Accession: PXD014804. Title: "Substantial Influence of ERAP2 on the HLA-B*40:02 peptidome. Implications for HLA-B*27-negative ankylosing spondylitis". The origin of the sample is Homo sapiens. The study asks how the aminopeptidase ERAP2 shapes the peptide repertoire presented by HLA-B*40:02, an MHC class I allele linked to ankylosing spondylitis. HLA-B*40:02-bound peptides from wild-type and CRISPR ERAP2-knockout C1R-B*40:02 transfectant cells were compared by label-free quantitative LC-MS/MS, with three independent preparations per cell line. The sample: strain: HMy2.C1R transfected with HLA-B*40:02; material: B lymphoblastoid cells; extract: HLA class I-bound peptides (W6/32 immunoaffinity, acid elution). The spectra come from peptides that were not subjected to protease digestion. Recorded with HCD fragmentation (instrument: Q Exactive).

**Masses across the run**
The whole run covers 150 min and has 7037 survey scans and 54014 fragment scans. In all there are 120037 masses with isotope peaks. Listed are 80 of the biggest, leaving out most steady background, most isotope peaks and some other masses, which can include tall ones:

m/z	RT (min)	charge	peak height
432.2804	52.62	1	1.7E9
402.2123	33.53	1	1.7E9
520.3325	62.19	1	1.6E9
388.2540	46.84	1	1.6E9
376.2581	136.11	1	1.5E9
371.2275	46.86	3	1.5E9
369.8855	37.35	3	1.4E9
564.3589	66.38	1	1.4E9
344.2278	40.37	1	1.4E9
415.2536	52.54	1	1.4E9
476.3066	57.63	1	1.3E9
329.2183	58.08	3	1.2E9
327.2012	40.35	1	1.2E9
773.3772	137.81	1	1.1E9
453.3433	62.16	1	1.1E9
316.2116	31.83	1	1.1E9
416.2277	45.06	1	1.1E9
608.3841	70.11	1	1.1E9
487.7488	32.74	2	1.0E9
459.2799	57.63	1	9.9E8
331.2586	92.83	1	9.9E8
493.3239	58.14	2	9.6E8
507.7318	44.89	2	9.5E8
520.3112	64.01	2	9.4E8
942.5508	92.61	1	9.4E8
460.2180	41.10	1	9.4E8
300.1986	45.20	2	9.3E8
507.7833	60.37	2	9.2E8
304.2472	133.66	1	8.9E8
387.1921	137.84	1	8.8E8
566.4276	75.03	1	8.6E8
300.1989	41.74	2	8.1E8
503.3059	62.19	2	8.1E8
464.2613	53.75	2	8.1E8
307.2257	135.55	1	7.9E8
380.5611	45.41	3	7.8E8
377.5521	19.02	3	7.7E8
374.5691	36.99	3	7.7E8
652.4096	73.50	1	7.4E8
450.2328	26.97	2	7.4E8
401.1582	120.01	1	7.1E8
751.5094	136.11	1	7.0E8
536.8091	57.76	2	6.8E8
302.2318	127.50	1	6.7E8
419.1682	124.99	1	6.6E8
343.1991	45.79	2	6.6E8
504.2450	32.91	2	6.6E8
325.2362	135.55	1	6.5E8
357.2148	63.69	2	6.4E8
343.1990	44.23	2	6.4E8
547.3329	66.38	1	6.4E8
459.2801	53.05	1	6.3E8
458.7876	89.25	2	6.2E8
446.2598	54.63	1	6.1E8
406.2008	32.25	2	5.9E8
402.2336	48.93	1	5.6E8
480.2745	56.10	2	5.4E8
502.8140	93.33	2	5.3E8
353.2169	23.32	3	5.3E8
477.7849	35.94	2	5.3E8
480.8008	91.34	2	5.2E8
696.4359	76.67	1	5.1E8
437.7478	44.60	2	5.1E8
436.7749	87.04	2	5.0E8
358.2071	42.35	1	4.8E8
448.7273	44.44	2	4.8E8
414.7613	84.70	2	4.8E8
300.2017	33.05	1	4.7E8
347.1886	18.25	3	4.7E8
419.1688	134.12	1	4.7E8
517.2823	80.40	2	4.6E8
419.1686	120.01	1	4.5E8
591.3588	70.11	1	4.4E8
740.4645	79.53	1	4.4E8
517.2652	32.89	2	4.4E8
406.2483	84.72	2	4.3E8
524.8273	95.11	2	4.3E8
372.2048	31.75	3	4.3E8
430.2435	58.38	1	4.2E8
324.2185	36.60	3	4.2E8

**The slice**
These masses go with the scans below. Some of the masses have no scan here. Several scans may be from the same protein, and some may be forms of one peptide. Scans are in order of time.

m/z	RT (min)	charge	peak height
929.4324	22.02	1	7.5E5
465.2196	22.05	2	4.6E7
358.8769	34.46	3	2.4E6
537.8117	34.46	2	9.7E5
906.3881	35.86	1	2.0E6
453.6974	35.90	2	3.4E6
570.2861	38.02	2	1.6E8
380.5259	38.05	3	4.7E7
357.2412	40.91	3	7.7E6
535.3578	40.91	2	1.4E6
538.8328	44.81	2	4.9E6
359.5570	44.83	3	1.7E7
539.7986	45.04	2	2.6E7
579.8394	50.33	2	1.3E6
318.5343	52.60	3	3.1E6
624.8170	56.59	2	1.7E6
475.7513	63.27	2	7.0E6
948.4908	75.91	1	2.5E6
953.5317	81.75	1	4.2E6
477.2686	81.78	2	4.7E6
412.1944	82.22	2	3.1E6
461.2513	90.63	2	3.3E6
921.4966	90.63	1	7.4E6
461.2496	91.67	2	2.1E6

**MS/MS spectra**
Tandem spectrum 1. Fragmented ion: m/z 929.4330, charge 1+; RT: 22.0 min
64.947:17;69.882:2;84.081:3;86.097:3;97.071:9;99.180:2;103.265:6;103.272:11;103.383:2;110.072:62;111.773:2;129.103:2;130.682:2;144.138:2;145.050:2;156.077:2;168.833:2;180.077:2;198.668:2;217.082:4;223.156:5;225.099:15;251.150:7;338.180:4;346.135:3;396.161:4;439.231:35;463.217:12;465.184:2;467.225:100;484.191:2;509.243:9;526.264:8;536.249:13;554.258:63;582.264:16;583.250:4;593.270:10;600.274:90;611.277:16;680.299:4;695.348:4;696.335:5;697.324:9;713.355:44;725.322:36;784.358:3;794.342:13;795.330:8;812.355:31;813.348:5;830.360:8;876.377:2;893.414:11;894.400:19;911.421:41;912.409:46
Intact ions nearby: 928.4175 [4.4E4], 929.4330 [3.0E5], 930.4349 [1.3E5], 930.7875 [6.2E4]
Putative peptide: SEIHSGNSV, 0.99
Fragment assignments: 463.217 y5 | 600.274 y6 | 713.355 y7 | 217.082 b2 | 467.225 b4 | 554.258 b5 | 611.277 b6 | 725.322 b7 | 812.355 b8 | 582.264 y6-H2O | 583.250 y6-NH3 | 695.348 y7-H2O | 696.335 y7-NH3 | 536.249 b5-H2O | 593.270 b6-H2O | 794.342 b8-H2O | 795.330 b8-NH3 | 439.231 a4 | 526.264 a5 | 697.324 a7 | 784.358 a8 | 911.421 precursor-H2O | 912.409 precursor-NH3 | 223.156 int IH-CO | 225.099 int HS | 251.150 int IH | 338.180 int IHS | 346.135 int SGNS | 396.161 int HSGN | 86.097 immonium L/I | 110.072 immonium H

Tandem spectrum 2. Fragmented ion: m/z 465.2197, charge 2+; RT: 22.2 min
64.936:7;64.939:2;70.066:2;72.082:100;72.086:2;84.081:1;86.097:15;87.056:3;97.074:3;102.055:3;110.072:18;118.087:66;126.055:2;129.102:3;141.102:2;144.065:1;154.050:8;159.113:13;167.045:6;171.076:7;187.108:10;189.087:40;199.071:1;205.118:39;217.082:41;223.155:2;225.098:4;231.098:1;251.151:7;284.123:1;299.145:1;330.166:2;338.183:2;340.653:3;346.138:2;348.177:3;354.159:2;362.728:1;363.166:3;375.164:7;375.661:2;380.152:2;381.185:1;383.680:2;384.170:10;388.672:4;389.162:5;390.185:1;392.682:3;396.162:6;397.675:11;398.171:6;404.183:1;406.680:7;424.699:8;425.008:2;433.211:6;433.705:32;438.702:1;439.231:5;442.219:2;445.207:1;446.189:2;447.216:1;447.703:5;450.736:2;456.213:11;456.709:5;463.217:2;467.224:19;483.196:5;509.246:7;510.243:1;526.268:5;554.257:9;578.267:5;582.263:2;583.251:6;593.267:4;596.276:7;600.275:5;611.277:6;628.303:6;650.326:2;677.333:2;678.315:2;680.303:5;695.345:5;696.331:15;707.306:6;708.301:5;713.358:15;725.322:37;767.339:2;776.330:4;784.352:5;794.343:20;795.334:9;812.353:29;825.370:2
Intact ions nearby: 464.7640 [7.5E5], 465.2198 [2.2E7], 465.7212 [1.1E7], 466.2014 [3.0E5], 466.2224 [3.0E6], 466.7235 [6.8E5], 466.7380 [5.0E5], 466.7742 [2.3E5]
The same neutral mass as scan 1, at another charge and at about the same time. Shared peaks include that scan's b4, b5, b6, b7, b8, y5, y6 and y7.
Putative peptide: SEIHSGNSV, 0.99
Fragment assignments: 118.087 y1 | 205.118 y2 | 463.217 y5 | 600.275 y6 | 713.358 y7 | 217.082 b2 | 330.166 b3 | 467.224 b4 | 554.257 b5 | 611.277 b6 | 725.322 b7 | 363.166 b7++ | 812.353 b8 | 406.680 b8++ | 187.108 y2-H2O | 445.207 y5-H2O | 446.189 y5-NH3 | 582.263 y6-H2O | 583.251 y6-NH3 | 695.345 y7-H2O | 696.331 y7-NH3 | 348.177 y7-H2O++ | 825.370 y8-NH3 | 199.071 b2-H2O | 593.267 b6-H2O | 707.306 b7-H2O | 708.301 b7-NH3 | 354.159 b7-H2O++ | 794.343 b8-H2O | 795.334 b8-NH3 | 397.675 b8-H2O++ | 398.171 b8-NH3++ | 189.087 a2 | 439.231 a4 | 456.213 precursor-H2O++ | 456.709 precursor-NH3++ | 223.155 int IH-CO | 225.098 int HS | 251.151 int IH | 338.183 int IHS | 346.138 int SGNS | 396.162 int HSGN | 72.082 immonium V | 86.097 immonium L/I | 87.056 immonium N | 102.055 immonium E | 110.072 immonium H

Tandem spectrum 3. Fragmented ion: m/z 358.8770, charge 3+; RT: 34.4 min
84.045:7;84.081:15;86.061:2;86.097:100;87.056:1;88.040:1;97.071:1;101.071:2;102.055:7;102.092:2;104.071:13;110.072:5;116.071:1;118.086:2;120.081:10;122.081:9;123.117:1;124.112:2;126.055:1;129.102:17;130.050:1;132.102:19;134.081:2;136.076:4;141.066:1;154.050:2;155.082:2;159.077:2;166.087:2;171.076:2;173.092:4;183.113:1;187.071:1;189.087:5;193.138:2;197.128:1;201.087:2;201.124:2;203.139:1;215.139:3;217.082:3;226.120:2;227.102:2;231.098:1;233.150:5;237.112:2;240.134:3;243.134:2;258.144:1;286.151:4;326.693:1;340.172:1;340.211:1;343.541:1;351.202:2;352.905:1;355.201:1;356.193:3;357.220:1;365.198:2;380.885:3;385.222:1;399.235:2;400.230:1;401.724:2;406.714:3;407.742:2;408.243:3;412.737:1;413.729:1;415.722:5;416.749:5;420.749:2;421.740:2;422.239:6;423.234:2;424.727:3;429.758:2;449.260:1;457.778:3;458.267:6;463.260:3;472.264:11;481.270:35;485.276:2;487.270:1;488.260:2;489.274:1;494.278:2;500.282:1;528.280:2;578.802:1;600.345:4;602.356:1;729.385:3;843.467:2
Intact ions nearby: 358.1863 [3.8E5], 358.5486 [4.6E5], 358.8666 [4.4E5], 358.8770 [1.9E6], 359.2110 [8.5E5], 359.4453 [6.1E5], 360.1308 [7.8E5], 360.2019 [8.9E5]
Putative peptide: IERVSKETL, 0.99
Fragment assignments: 132.102 y1 | 233.150 y2 | 416.749 y7++ | 481.270 y8++ | 243.134 b2 | 399.235 b3 | 357.220 b6++ | 421.740 b7++ | 472.264 b8++ | 407.742 y7-H2O++ | 412.737 b7-H2O++ | 463.260 b8-H2O++ | 215.139 a2 | 231.098 int ET | 240.134 int KE-H2O | 258.144 int KE | 286.151 int ER | 385.222 int ERV | 84.045 immonium E-H2O | 84.081 immonium K-NH3 | 86.097 immonium L/I | 102.055 immonium E

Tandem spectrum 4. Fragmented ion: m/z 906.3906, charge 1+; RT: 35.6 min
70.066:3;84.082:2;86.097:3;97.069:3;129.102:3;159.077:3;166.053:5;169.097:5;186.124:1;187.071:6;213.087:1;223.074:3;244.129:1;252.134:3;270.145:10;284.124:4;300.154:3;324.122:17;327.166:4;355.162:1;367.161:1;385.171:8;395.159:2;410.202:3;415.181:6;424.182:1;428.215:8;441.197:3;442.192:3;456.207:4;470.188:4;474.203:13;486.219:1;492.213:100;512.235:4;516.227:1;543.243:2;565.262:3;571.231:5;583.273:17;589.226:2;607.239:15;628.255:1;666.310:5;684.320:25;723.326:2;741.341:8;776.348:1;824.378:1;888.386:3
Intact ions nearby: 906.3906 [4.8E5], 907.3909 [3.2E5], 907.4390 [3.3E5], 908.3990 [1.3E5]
Putative peptide: GEIDPATGM[Oxidation], 0.99
Fragment assignments: 166.053 y1 | 223.074 y2 | 324.122 y3 | 395.159 y4 | 492.213 y5 | 607.239 y6 | 187.071 b2 | 300.154 b3 | 415.181 b4 | 512.235 b5 | 583.273 b6 | 684.320 b7 | 741.341 b8 | 428.215 y5-CH4SO | 474.203 y5-H2O | 543.243 y6-CH4SO | 589.226 y6-H2O | 565.262 b6-H2O | 666.310 b7-H2O | 723.326 b8-H2O | 159.077 a2 | 169.097 int PA | 213.087 int DP | 252.134 int PAT-H2O | 270.145 int PAT | 284.124 int DPA | 327.166 int PATG | 385.171 int DPAT | 70.066 immonium P | 86.097 immonium L/I

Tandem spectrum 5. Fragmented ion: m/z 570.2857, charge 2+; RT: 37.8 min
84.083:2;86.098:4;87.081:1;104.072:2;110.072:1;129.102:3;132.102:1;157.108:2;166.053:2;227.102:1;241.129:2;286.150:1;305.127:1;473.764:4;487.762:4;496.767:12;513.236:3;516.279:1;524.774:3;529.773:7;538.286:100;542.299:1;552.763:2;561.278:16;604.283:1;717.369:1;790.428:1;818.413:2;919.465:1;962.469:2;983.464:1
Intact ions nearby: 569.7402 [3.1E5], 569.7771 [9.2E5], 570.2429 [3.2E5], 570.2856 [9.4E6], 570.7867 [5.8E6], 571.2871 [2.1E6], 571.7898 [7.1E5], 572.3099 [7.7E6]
Putative peptide: REFGNLTRM[Oxidation], 0.99
Fragment assignments: 166.053 y1 | 983.464 y8 | 286.150 b2 | 604.283 b5 | 717.369 b6 | 818.413 b7 | 487.762 b8++ | 305.127 y2-NH3 | 919.465 y8-CH4SO | 538.286 precursor-CH4SO++ | 561.278 precursor-H2O++ | 86.098 immonium L/I

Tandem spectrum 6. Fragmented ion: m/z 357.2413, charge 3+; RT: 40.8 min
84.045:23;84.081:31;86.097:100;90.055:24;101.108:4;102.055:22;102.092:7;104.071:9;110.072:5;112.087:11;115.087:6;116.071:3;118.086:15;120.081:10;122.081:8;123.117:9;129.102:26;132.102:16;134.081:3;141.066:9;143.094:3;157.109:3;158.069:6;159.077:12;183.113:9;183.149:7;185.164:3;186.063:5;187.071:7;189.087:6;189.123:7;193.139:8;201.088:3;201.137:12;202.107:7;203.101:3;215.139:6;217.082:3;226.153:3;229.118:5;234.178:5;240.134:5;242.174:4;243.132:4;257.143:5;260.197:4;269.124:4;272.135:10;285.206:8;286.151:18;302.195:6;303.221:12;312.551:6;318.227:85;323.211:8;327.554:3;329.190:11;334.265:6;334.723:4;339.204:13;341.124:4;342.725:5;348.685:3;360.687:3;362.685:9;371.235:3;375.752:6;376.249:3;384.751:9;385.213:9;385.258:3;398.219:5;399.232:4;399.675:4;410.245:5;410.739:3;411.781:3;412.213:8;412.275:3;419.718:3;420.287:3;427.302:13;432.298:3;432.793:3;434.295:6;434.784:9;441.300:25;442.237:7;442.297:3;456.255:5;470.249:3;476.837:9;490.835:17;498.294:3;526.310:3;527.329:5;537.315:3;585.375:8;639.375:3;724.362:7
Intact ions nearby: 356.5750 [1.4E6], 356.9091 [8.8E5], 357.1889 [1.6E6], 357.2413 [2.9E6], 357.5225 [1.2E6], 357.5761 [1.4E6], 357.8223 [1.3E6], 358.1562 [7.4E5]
Putative peptide: RELKKLLVA, 0.99
Fragment assignments: 90.055 y1 | 189.123 y2 | 286.151 b2 | 399.232 b3 | 527.329 b4 | 441.300 b7++ | 490.835 b8++ | 269.124 b2-NH3 | 375.752 b6-H2O++ | 376.249 b6-NH3++ | 432.298 b7-H2O++ | 371.235 a3 | 84.045 immonium E-H2O | 84.081 immonium K-NH3 | 86.097 immonium L/I | 101.108 immonium K | 102.055 immonium E | 112.087 immonium R-NH3

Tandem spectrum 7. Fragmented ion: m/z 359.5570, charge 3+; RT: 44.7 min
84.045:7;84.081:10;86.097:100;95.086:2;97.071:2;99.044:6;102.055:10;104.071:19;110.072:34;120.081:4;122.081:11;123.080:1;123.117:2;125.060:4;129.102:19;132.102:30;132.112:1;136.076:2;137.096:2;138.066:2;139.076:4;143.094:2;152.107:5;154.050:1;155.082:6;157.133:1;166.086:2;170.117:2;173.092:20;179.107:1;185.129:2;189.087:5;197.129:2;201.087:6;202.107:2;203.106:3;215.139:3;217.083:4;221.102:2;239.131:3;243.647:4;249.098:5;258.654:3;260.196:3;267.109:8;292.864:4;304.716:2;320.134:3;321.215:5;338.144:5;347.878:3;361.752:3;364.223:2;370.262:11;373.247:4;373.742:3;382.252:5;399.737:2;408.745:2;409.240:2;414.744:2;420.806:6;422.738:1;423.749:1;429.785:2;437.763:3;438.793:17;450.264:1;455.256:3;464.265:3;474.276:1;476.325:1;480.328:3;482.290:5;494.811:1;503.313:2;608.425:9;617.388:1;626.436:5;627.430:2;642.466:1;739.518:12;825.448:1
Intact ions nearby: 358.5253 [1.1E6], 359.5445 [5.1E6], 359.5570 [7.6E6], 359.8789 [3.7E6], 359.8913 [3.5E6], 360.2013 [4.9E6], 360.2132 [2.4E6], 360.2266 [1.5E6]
Putative peptide: AEHPRLLKL, 0.99
Fragment assignments: 132.102 y1 | 260.196 y2 | 642.466 y5 | 739.518 y6 | 370.262 y6++ | 438.793 y7++ | 292.864 y7+++ | 503.313 y8++ | 201.087 b2 | 338.144 b3 | 409.240 b7++ | 361.752 y6-NH3++ | 320.134 b3-H2O | 173.092 a2 | 249.098 int EH-H2O | 267.109 int EH | 480.328 int PRLL | 608.425 int PRLLK | 84.045 immonium E-H2O | 84.081 immonium K-NH3 | 86.097 immonium L/I | 102.055 immonium E | 110.072 immonium H

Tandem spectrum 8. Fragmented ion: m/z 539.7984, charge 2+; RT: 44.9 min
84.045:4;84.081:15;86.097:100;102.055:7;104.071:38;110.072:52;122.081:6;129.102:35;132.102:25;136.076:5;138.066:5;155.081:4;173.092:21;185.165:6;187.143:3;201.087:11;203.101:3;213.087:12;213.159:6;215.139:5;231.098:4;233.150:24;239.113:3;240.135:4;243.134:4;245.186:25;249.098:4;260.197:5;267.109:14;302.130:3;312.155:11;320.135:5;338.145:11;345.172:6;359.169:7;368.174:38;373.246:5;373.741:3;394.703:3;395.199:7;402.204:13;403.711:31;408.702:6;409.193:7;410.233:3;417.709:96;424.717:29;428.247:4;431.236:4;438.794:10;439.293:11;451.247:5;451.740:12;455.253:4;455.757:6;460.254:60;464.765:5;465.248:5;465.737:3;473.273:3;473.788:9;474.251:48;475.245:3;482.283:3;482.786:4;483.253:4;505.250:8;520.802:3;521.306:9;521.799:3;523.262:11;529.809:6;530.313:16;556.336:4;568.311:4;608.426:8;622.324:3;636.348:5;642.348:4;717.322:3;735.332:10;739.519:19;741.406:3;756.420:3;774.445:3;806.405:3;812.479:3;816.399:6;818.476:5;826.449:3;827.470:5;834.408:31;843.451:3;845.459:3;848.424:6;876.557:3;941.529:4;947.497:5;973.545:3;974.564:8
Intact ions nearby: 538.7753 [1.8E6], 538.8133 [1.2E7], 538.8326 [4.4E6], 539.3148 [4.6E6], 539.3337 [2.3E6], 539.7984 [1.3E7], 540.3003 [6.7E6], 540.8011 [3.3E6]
Putative peptide: HEKQPDVIL, 0.99
Fragment assignments: 132.102 y1 | 245.186 y2 | 556.336 y5 | 941.529 y8 | 267.109 b2 | 395.199 b3 | 523.262 b4 | 368.174 b6++ | 834.408 b7 | 417.709 b7++ | 947.497 b8 | 474.251 b8++ | 249.098 b2-H2O | 505.250 b4-H2O | 359.169 b6-H2O++ | 816.399 b7-H2O | 408.702 b7-H2O++ | 409.193 b7-NH3++ | 465.248 b8-H2O++ | 465.737 b8-NH3++ | 239.113 a2 | 185.165 int VI-CO | 213.087 int PD | 213.159 int VI | 312.155 int PDV | 483.253 int EKQP | 84.045 immonium E-H2O | 84.081 immonium K-NH3 | 86.097 immonium L/I | 102.055 immonium E | 110.072 immonium H

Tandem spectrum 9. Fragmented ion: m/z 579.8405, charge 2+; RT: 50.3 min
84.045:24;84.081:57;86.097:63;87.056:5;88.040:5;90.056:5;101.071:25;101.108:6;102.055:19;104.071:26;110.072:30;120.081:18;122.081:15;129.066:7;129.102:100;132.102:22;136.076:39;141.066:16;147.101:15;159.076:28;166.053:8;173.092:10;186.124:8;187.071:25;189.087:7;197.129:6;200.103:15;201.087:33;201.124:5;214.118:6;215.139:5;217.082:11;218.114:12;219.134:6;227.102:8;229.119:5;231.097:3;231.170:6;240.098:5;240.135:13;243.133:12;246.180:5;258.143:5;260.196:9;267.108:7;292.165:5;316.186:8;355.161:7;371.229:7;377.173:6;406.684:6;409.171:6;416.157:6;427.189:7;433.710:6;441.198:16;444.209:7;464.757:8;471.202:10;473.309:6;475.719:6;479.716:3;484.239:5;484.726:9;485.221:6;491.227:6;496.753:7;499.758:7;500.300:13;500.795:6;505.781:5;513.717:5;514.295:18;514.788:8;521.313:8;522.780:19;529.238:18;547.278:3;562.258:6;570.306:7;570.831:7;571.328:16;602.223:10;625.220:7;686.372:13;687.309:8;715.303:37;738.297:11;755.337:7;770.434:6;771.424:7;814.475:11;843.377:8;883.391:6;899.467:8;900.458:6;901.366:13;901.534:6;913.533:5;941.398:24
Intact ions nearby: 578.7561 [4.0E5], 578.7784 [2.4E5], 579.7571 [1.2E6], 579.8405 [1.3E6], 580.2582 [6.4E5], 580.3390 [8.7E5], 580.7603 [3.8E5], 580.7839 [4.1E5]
Putative peptide: KELSEVKNVL, 0.99
Fragment assignments: 132.102 y1 | 231.170 y2 | 473.309 y4 | 901.534 y8 | 258.143 b2 | 371.229 b3 | 686.372 b6 | 814.475 b7 | 464.757 b8++ | 514.295 b9++ | 770.434 y7-H2O | 771.424 y7-NH3 | 240.135 b2-H2O | 505.781 b9-NH3++ | 101.108 a1 | 570.831 precursor-H2O++ | 571.328 precursor-NH3++ | 84.045 immonium E-H2O | 84.081 immonium K-NH3 | 86.097 immonium L/I | 87.056 immonium N | 102.055 immonium E

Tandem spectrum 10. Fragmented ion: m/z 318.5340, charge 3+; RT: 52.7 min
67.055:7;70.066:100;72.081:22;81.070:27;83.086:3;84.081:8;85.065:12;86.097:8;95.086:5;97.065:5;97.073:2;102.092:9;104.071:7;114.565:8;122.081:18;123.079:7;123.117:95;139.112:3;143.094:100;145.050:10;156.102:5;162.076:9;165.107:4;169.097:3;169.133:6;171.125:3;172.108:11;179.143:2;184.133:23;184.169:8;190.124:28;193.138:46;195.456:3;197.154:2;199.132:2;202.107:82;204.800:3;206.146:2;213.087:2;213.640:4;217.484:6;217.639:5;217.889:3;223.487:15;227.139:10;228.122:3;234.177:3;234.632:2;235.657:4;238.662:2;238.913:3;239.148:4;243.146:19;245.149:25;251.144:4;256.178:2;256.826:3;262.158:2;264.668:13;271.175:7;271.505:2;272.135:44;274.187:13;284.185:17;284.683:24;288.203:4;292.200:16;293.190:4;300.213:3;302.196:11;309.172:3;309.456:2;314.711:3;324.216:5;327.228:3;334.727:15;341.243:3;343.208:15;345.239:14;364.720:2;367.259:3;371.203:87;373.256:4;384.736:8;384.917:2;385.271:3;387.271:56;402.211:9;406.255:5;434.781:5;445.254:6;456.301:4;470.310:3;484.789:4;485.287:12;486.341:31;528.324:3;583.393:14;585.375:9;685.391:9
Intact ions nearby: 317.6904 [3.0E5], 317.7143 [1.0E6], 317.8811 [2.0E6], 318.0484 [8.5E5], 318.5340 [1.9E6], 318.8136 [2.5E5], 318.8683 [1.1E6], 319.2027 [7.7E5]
Putative peptide: RDVPVVRL, 0.98
Fragment assignments: 288.203 y2 | 387.271 y3 | 486.341 y4 | 583.393 y5 | 292.200 y5++ | 272.135 b2 | 371.203 b3 | 234.632 b4++ | 271.175 y2-NH3 | 343.208 a3 | 70.066 immonium P | 72.081 immonium V | 86.097 immonium L/I

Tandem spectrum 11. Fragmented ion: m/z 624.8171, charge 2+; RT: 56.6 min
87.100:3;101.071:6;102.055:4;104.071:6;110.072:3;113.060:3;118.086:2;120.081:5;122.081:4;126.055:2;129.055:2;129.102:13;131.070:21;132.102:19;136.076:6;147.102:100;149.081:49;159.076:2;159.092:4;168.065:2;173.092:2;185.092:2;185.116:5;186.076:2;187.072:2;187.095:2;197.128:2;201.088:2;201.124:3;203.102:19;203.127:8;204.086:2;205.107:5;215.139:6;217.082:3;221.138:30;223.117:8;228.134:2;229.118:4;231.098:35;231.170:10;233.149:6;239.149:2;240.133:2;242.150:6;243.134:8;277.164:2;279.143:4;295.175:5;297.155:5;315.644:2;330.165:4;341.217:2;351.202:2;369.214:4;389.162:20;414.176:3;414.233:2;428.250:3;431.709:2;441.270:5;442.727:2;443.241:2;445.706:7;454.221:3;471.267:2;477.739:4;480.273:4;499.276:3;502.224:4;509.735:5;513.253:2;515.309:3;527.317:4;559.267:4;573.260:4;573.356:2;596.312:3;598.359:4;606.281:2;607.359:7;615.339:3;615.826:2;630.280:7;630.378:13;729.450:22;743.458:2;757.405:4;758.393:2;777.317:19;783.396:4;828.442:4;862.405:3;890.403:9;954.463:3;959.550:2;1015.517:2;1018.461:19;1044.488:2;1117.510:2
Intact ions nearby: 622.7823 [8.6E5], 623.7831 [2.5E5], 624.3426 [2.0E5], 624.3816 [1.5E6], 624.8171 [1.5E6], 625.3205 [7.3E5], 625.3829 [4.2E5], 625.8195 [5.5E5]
Putative peptide: RETDQM[Oxidation]LQVL, 0.99
Fragment assignments: 132.102 y1 | 231.170 y2 | 502.224 b4 | 630.280 b5 | 315.644 b5++ | 777.317 b6 | 389.162 b6++ | 890.403 b7 | 445.706 b7++ | 1018.461 b8 | 509.735 b8++ | 559.267 b9++ | 341.217 y3-H2O | 954.463 b8-CH4SO | 862.405 a7 | 101.071 immonium Q | 102.055 immonium E

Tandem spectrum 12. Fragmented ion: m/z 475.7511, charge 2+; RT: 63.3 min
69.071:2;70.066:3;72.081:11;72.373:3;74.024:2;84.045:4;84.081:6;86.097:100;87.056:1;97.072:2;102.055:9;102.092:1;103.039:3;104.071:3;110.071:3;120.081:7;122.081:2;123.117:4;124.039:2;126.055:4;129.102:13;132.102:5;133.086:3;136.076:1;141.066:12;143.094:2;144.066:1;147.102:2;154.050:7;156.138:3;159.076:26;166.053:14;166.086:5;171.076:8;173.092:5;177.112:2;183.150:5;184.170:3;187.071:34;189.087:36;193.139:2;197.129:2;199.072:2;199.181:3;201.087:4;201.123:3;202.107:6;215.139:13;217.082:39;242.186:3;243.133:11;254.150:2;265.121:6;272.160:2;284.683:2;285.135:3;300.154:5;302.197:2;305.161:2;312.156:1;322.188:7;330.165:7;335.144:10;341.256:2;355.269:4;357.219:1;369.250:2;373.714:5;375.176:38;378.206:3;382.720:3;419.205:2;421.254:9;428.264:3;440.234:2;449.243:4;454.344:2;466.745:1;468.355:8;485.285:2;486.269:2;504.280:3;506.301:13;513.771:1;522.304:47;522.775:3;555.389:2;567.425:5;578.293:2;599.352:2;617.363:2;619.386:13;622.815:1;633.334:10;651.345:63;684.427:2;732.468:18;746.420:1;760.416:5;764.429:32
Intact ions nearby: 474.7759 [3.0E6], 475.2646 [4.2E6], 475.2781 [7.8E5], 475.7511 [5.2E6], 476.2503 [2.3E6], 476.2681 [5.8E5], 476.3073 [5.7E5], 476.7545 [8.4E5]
Putative peptide: GEIETVRF, 0.99
Fragment assignments: 166.086 y1 | 322.188 y2 | 421.254 y3 | 522.304 y4 | 651.345 y5 | 764.429 y6 | 382.720 y6++ | 187.071 b2 | 300.154 b3 | 305.161 y2-NH3 | 633.334 y5-H2O | 746.420 y6-H2O | 373.714 y6-H2O++ | 159.076 a2 | 272.160 a3 | 466.745 precursor-H2O++ | 201.123 int TV | 215.139 int EI-CO | 243.133 int EI | 312.156 int ETV-H2O | 330.165 int ETV | 486.269 int ETVR | 72.081 immonium V | 84.045 immonium E-H2O | 86.097 immonium L/I | 102.055 immonium E | 120.081 immonium F

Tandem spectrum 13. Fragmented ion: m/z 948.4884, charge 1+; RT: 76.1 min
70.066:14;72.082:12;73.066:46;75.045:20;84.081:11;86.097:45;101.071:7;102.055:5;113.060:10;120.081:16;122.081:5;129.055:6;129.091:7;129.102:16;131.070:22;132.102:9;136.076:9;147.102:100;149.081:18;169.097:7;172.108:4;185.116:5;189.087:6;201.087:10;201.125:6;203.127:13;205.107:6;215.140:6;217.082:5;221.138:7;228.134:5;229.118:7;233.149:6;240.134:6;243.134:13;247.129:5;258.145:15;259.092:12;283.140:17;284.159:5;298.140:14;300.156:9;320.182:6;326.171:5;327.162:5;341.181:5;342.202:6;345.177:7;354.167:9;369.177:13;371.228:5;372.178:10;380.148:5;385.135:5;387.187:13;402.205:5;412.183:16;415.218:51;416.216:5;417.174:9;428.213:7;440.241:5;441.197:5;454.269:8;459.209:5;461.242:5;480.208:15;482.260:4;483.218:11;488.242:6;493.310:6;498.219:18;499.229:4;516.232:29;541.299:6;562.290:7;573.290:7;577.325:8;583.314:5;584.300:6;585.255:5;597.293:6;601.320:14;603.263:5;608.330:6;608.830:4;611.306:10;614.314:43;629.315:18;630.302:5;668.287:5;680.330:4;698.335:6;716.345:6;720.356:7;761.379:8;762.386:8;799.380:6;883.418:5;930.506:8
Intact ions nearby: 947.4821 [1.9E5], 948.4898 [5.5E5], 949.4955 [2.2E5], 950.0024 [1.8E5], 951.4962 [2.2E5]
Putative peptide: EEISGLSTL, 0.99
Fragment assignments: 132.102 y1 | 233.149 y2 | 320.182 y3 | 577.325 y6 | 259.092 b2 | 372.178 b3 | 459.209 b4 | 516.232 b5 | 629.315 b6 | 716.345 b7 | 215.140 y2-H2O | 441.197 b4-H2O | 498.219 b5-H2O | 611.306 b6-H2O | 698.335 b7-H2O | 799.380 b8-H2O | 102.055 a1 | 601.320 a6 | 86.097 immonium L/I

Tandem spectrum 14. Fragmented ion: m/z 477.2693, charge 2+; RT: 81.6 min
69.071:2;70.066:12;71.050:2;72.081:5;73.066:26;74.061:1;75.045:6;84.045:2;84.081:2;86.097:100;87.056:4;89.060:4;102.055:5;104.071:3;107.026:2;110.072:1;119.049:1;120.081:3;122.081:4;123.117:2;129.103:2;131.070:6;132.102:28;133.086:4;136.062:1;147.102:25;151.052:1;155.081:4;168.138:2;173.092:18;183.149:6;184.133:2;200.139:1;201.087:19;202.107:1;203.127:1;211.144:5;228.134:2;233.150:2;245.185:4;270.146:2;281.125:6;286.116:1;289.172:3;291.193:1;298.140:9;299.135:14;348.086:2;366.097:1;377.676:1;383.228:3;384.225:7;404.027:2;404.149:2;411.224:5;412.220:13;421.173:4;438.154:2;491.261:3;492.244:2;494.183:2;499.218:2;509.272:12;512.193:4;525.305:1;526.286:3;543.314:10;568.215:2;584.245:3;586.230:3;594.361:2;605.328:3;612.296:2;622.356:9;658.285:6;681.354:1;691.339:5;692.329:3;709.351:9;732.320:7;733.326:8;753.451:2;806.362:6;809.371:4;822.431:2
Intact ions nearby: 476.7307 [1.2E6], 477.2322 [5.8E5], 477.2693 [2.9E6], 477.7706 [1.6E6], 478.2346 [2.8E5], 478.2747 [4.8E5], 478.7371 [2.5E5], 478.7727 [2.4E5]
Putative peptide: AEPLPSNIL, 0.99
Fragment assignments: 132.102 y1 | 245.185 y2 | 543.314 y5 | 753.451 y7 | 201.087 b2 | 298.140 b3 | 411.224 b4 | 709.351 b7 | 822.431 b8 | 525.305 y5-H2O | 526.286 y5-NH3 | 691.339 b7-H2O | 692.329 b7-NH3 | 173.092 a2 | 270.146 a3 | 383.228 a4 | 681.354 a7 | 183.149 int PL-CO | 200.139 int NI-CO | 211.144 int PL | 228.134 int NI | 281.125 int PSN-H2O | 299.135 int PSN | 412.220 int LPSN | 509.272 int PLPSN | 622.356 int PLPSNI | 70.066 immonium P | 84.045 immonium E-H2O | 86.097 immonium L/I | 87.056 immonium N | 102.055 immonium E

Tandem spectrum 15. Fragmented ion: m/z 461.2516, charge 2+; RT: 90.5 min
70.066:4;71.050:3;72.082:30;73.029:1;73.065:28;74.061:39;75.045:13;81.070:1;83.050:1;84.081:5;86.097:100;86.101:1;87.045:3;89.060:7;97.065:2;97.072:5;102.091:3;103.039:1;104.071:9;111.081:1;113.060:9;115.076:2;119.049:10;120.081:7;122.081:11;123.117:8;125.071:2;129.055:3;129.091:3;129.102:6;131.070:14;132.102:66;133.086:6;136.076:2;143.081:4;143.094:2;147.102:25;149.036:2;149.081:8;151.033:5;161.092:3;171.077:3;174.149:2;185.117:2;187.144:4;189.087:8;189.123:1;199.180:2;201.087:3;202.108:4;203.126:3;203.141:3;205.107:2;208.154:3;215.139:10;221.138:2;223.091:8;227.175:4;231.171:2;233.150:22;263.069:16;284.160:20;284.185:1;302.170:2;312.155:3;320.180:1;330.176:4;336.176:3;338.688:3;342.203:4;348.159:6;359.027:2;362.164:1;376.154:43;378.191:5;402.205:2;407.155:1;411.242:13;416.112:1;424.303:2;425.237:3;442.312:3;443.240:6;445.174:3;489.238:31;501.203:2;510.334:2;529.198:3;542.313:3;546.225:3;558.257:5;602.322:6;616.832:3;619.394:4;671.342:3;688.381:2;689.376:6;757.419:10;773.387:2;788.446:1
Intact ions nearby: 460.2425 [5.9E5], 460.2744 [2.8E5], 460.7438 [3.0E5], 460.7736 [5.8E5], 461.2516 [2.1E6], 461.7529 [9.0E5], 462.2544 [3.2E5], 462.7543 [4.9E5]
Putative peptide: M[Oxidation]DLIISTL, 0.99
Fragment assignments: 132.102 y1 | 233.150 y2 | 320.180 y3 | 263.069 b2 | 376.154 b3 | 489.238 b4 | 602.322 b5 | 215.139 y2-H2O | 302.170 y3-H2O | 312.155 b3-CH4SO | 425.237 b4-CH4SO | 671.342 b6-H2O | 348.159 a3 | 342.203 int DLI | 74.061 immonium T | 86.097 immonium L/I

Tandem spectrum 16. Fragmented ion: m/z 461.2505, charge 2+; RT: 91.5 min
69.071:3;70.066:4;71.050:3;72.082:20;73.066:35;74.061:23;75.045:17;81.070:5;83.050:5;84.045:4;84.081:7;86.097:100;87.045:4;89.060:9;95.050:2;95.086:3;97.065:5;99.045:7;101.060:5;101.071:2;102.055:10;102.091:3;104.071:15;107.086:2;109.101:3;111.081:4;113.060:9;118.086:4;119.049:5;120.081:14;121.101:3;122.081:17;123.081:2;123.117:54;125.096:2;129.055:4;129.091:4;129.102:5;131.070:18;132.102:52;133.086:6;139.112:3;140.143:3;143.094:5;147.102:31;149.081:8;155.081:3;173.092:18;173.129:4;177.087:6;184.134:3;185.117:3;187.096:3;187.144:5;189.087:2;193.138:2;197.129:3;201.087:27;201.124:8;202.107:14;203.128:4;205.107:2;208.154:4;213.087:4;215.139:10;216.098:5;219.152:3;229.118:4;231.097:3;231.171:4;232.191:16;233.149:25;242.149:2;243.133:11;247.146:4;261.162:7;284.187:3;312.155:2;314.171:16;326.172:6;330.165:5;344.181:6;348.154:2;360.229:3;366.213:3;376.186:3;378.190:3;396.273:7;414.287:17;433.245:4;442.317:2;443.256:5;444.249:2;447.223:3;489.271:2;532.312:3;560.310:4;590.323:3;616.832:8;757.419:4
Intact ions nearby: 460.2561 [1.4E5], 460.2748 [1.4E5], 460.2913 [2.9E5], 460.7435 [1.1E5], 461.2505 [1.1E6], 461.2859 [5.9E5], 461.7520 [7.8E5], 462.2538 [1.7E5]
Putative peptide: LEGFLETL, 0.90; or AELFVETI, 0.05
More than one peptide fits the precursor and some of the fragments.
Fragment assignments for the leading candidate: 132.102 y1 | 233.149 y2 | 243.133 b2 | 447.223 b4 | 560.310 b5 | 344.181 y3-H2O | 215.139 a2 | 532.312 a5 | 74.061 immonium T | 84.045 immonium E-H2O | 86.097 immonium L/I | 102.055 immonium E | 120.081 immonium F

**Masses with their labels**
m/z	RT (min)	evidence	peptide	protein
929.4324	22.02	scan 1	SEIHSGNSV	CD22
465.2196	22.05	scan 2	SEIHSGNSV	CD22
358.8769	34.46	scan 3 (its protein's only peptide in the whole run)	IERVSKETL	CLASP2 (rests on one peptide)
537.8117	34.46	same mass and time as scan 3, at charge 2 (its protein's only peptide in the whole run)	IERVSKETL	CLASP2 (rests on one peptide)
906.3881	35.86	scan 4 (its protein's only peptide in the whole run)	GEIDPATGM[Oxidation]	PTS (rests on one peptide)
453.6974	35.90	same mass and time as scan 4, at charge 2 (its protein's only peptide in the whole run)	GEIDPATGM[Oxidation]	PTS (rests on one peptide)
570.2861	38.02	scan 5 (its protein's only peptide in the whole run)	REFGNLTRM[Oxidation]	UQCRQ (rests on one peptide)
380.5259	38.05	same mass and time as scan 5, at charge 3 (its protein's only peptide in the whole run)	REFGNLTRM[Oxidation]	UQCRQ (rests on one peptide)
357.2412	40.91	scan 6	RELKKLLVA	BLZF1
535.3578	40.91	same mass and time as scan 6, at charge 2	RELKKLLVA	BLZF1
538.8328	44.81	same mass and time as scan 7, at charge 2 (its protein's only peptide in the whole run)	AEHPRLLKL	GALK2 (rests on one peptide)
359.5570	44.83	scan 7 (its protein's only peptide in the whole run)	AEHPRLLKL	GALK2 (rests on one peptide)
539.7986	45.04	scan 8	HEKQPDVIL	UTRN
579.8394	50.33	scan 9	KELSEVKNVL	BLZF1
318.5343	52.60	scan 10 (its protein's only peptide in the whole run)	RDVPVVRL	EXT2 (rests on one peptide)
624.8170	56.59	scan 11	RETDQM[Oxidation]LQVL	UTRN
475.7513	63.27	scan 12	GEIETVRF	RFXANK
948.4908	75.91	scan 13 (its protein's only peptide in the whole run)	EEISGLSTL	LRRC49 (rests on one peptide)
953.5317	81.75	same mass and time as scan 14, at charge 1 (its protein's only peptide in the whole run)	AEPLPSNIL	UBE2J2 (rests on one peptide)
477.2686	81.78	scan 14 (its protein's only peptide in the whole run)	AEPLPSNIL	UBE2J2 (rests on one peptide)
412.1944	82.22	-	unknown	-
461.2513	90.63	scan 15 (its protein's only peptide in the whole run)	M[Oxidation]DLIISTL	PSMG2 (rests on one peptide)
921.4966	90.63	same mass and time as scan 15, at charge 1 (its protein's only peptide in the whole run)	M[Oxidation]DLIISTL	PSMG2 (rests on one peptide)
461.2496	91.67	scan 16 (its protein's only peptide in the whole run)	LEGFLETL	SNX13 (rests on one peptide)

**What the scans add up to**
- Scans 6 and 9: 2 peptides of Golgin-45 (BLZF1, Q9H2G9). These scans cover residues 121-130 and 159-167 of its 400 residues.
- Scans 8 and 11: 2 peptides of Utrophin (UTRN, P46939). These scans cover residues 1340-1349 and 1928-1936 of its 3433 residues.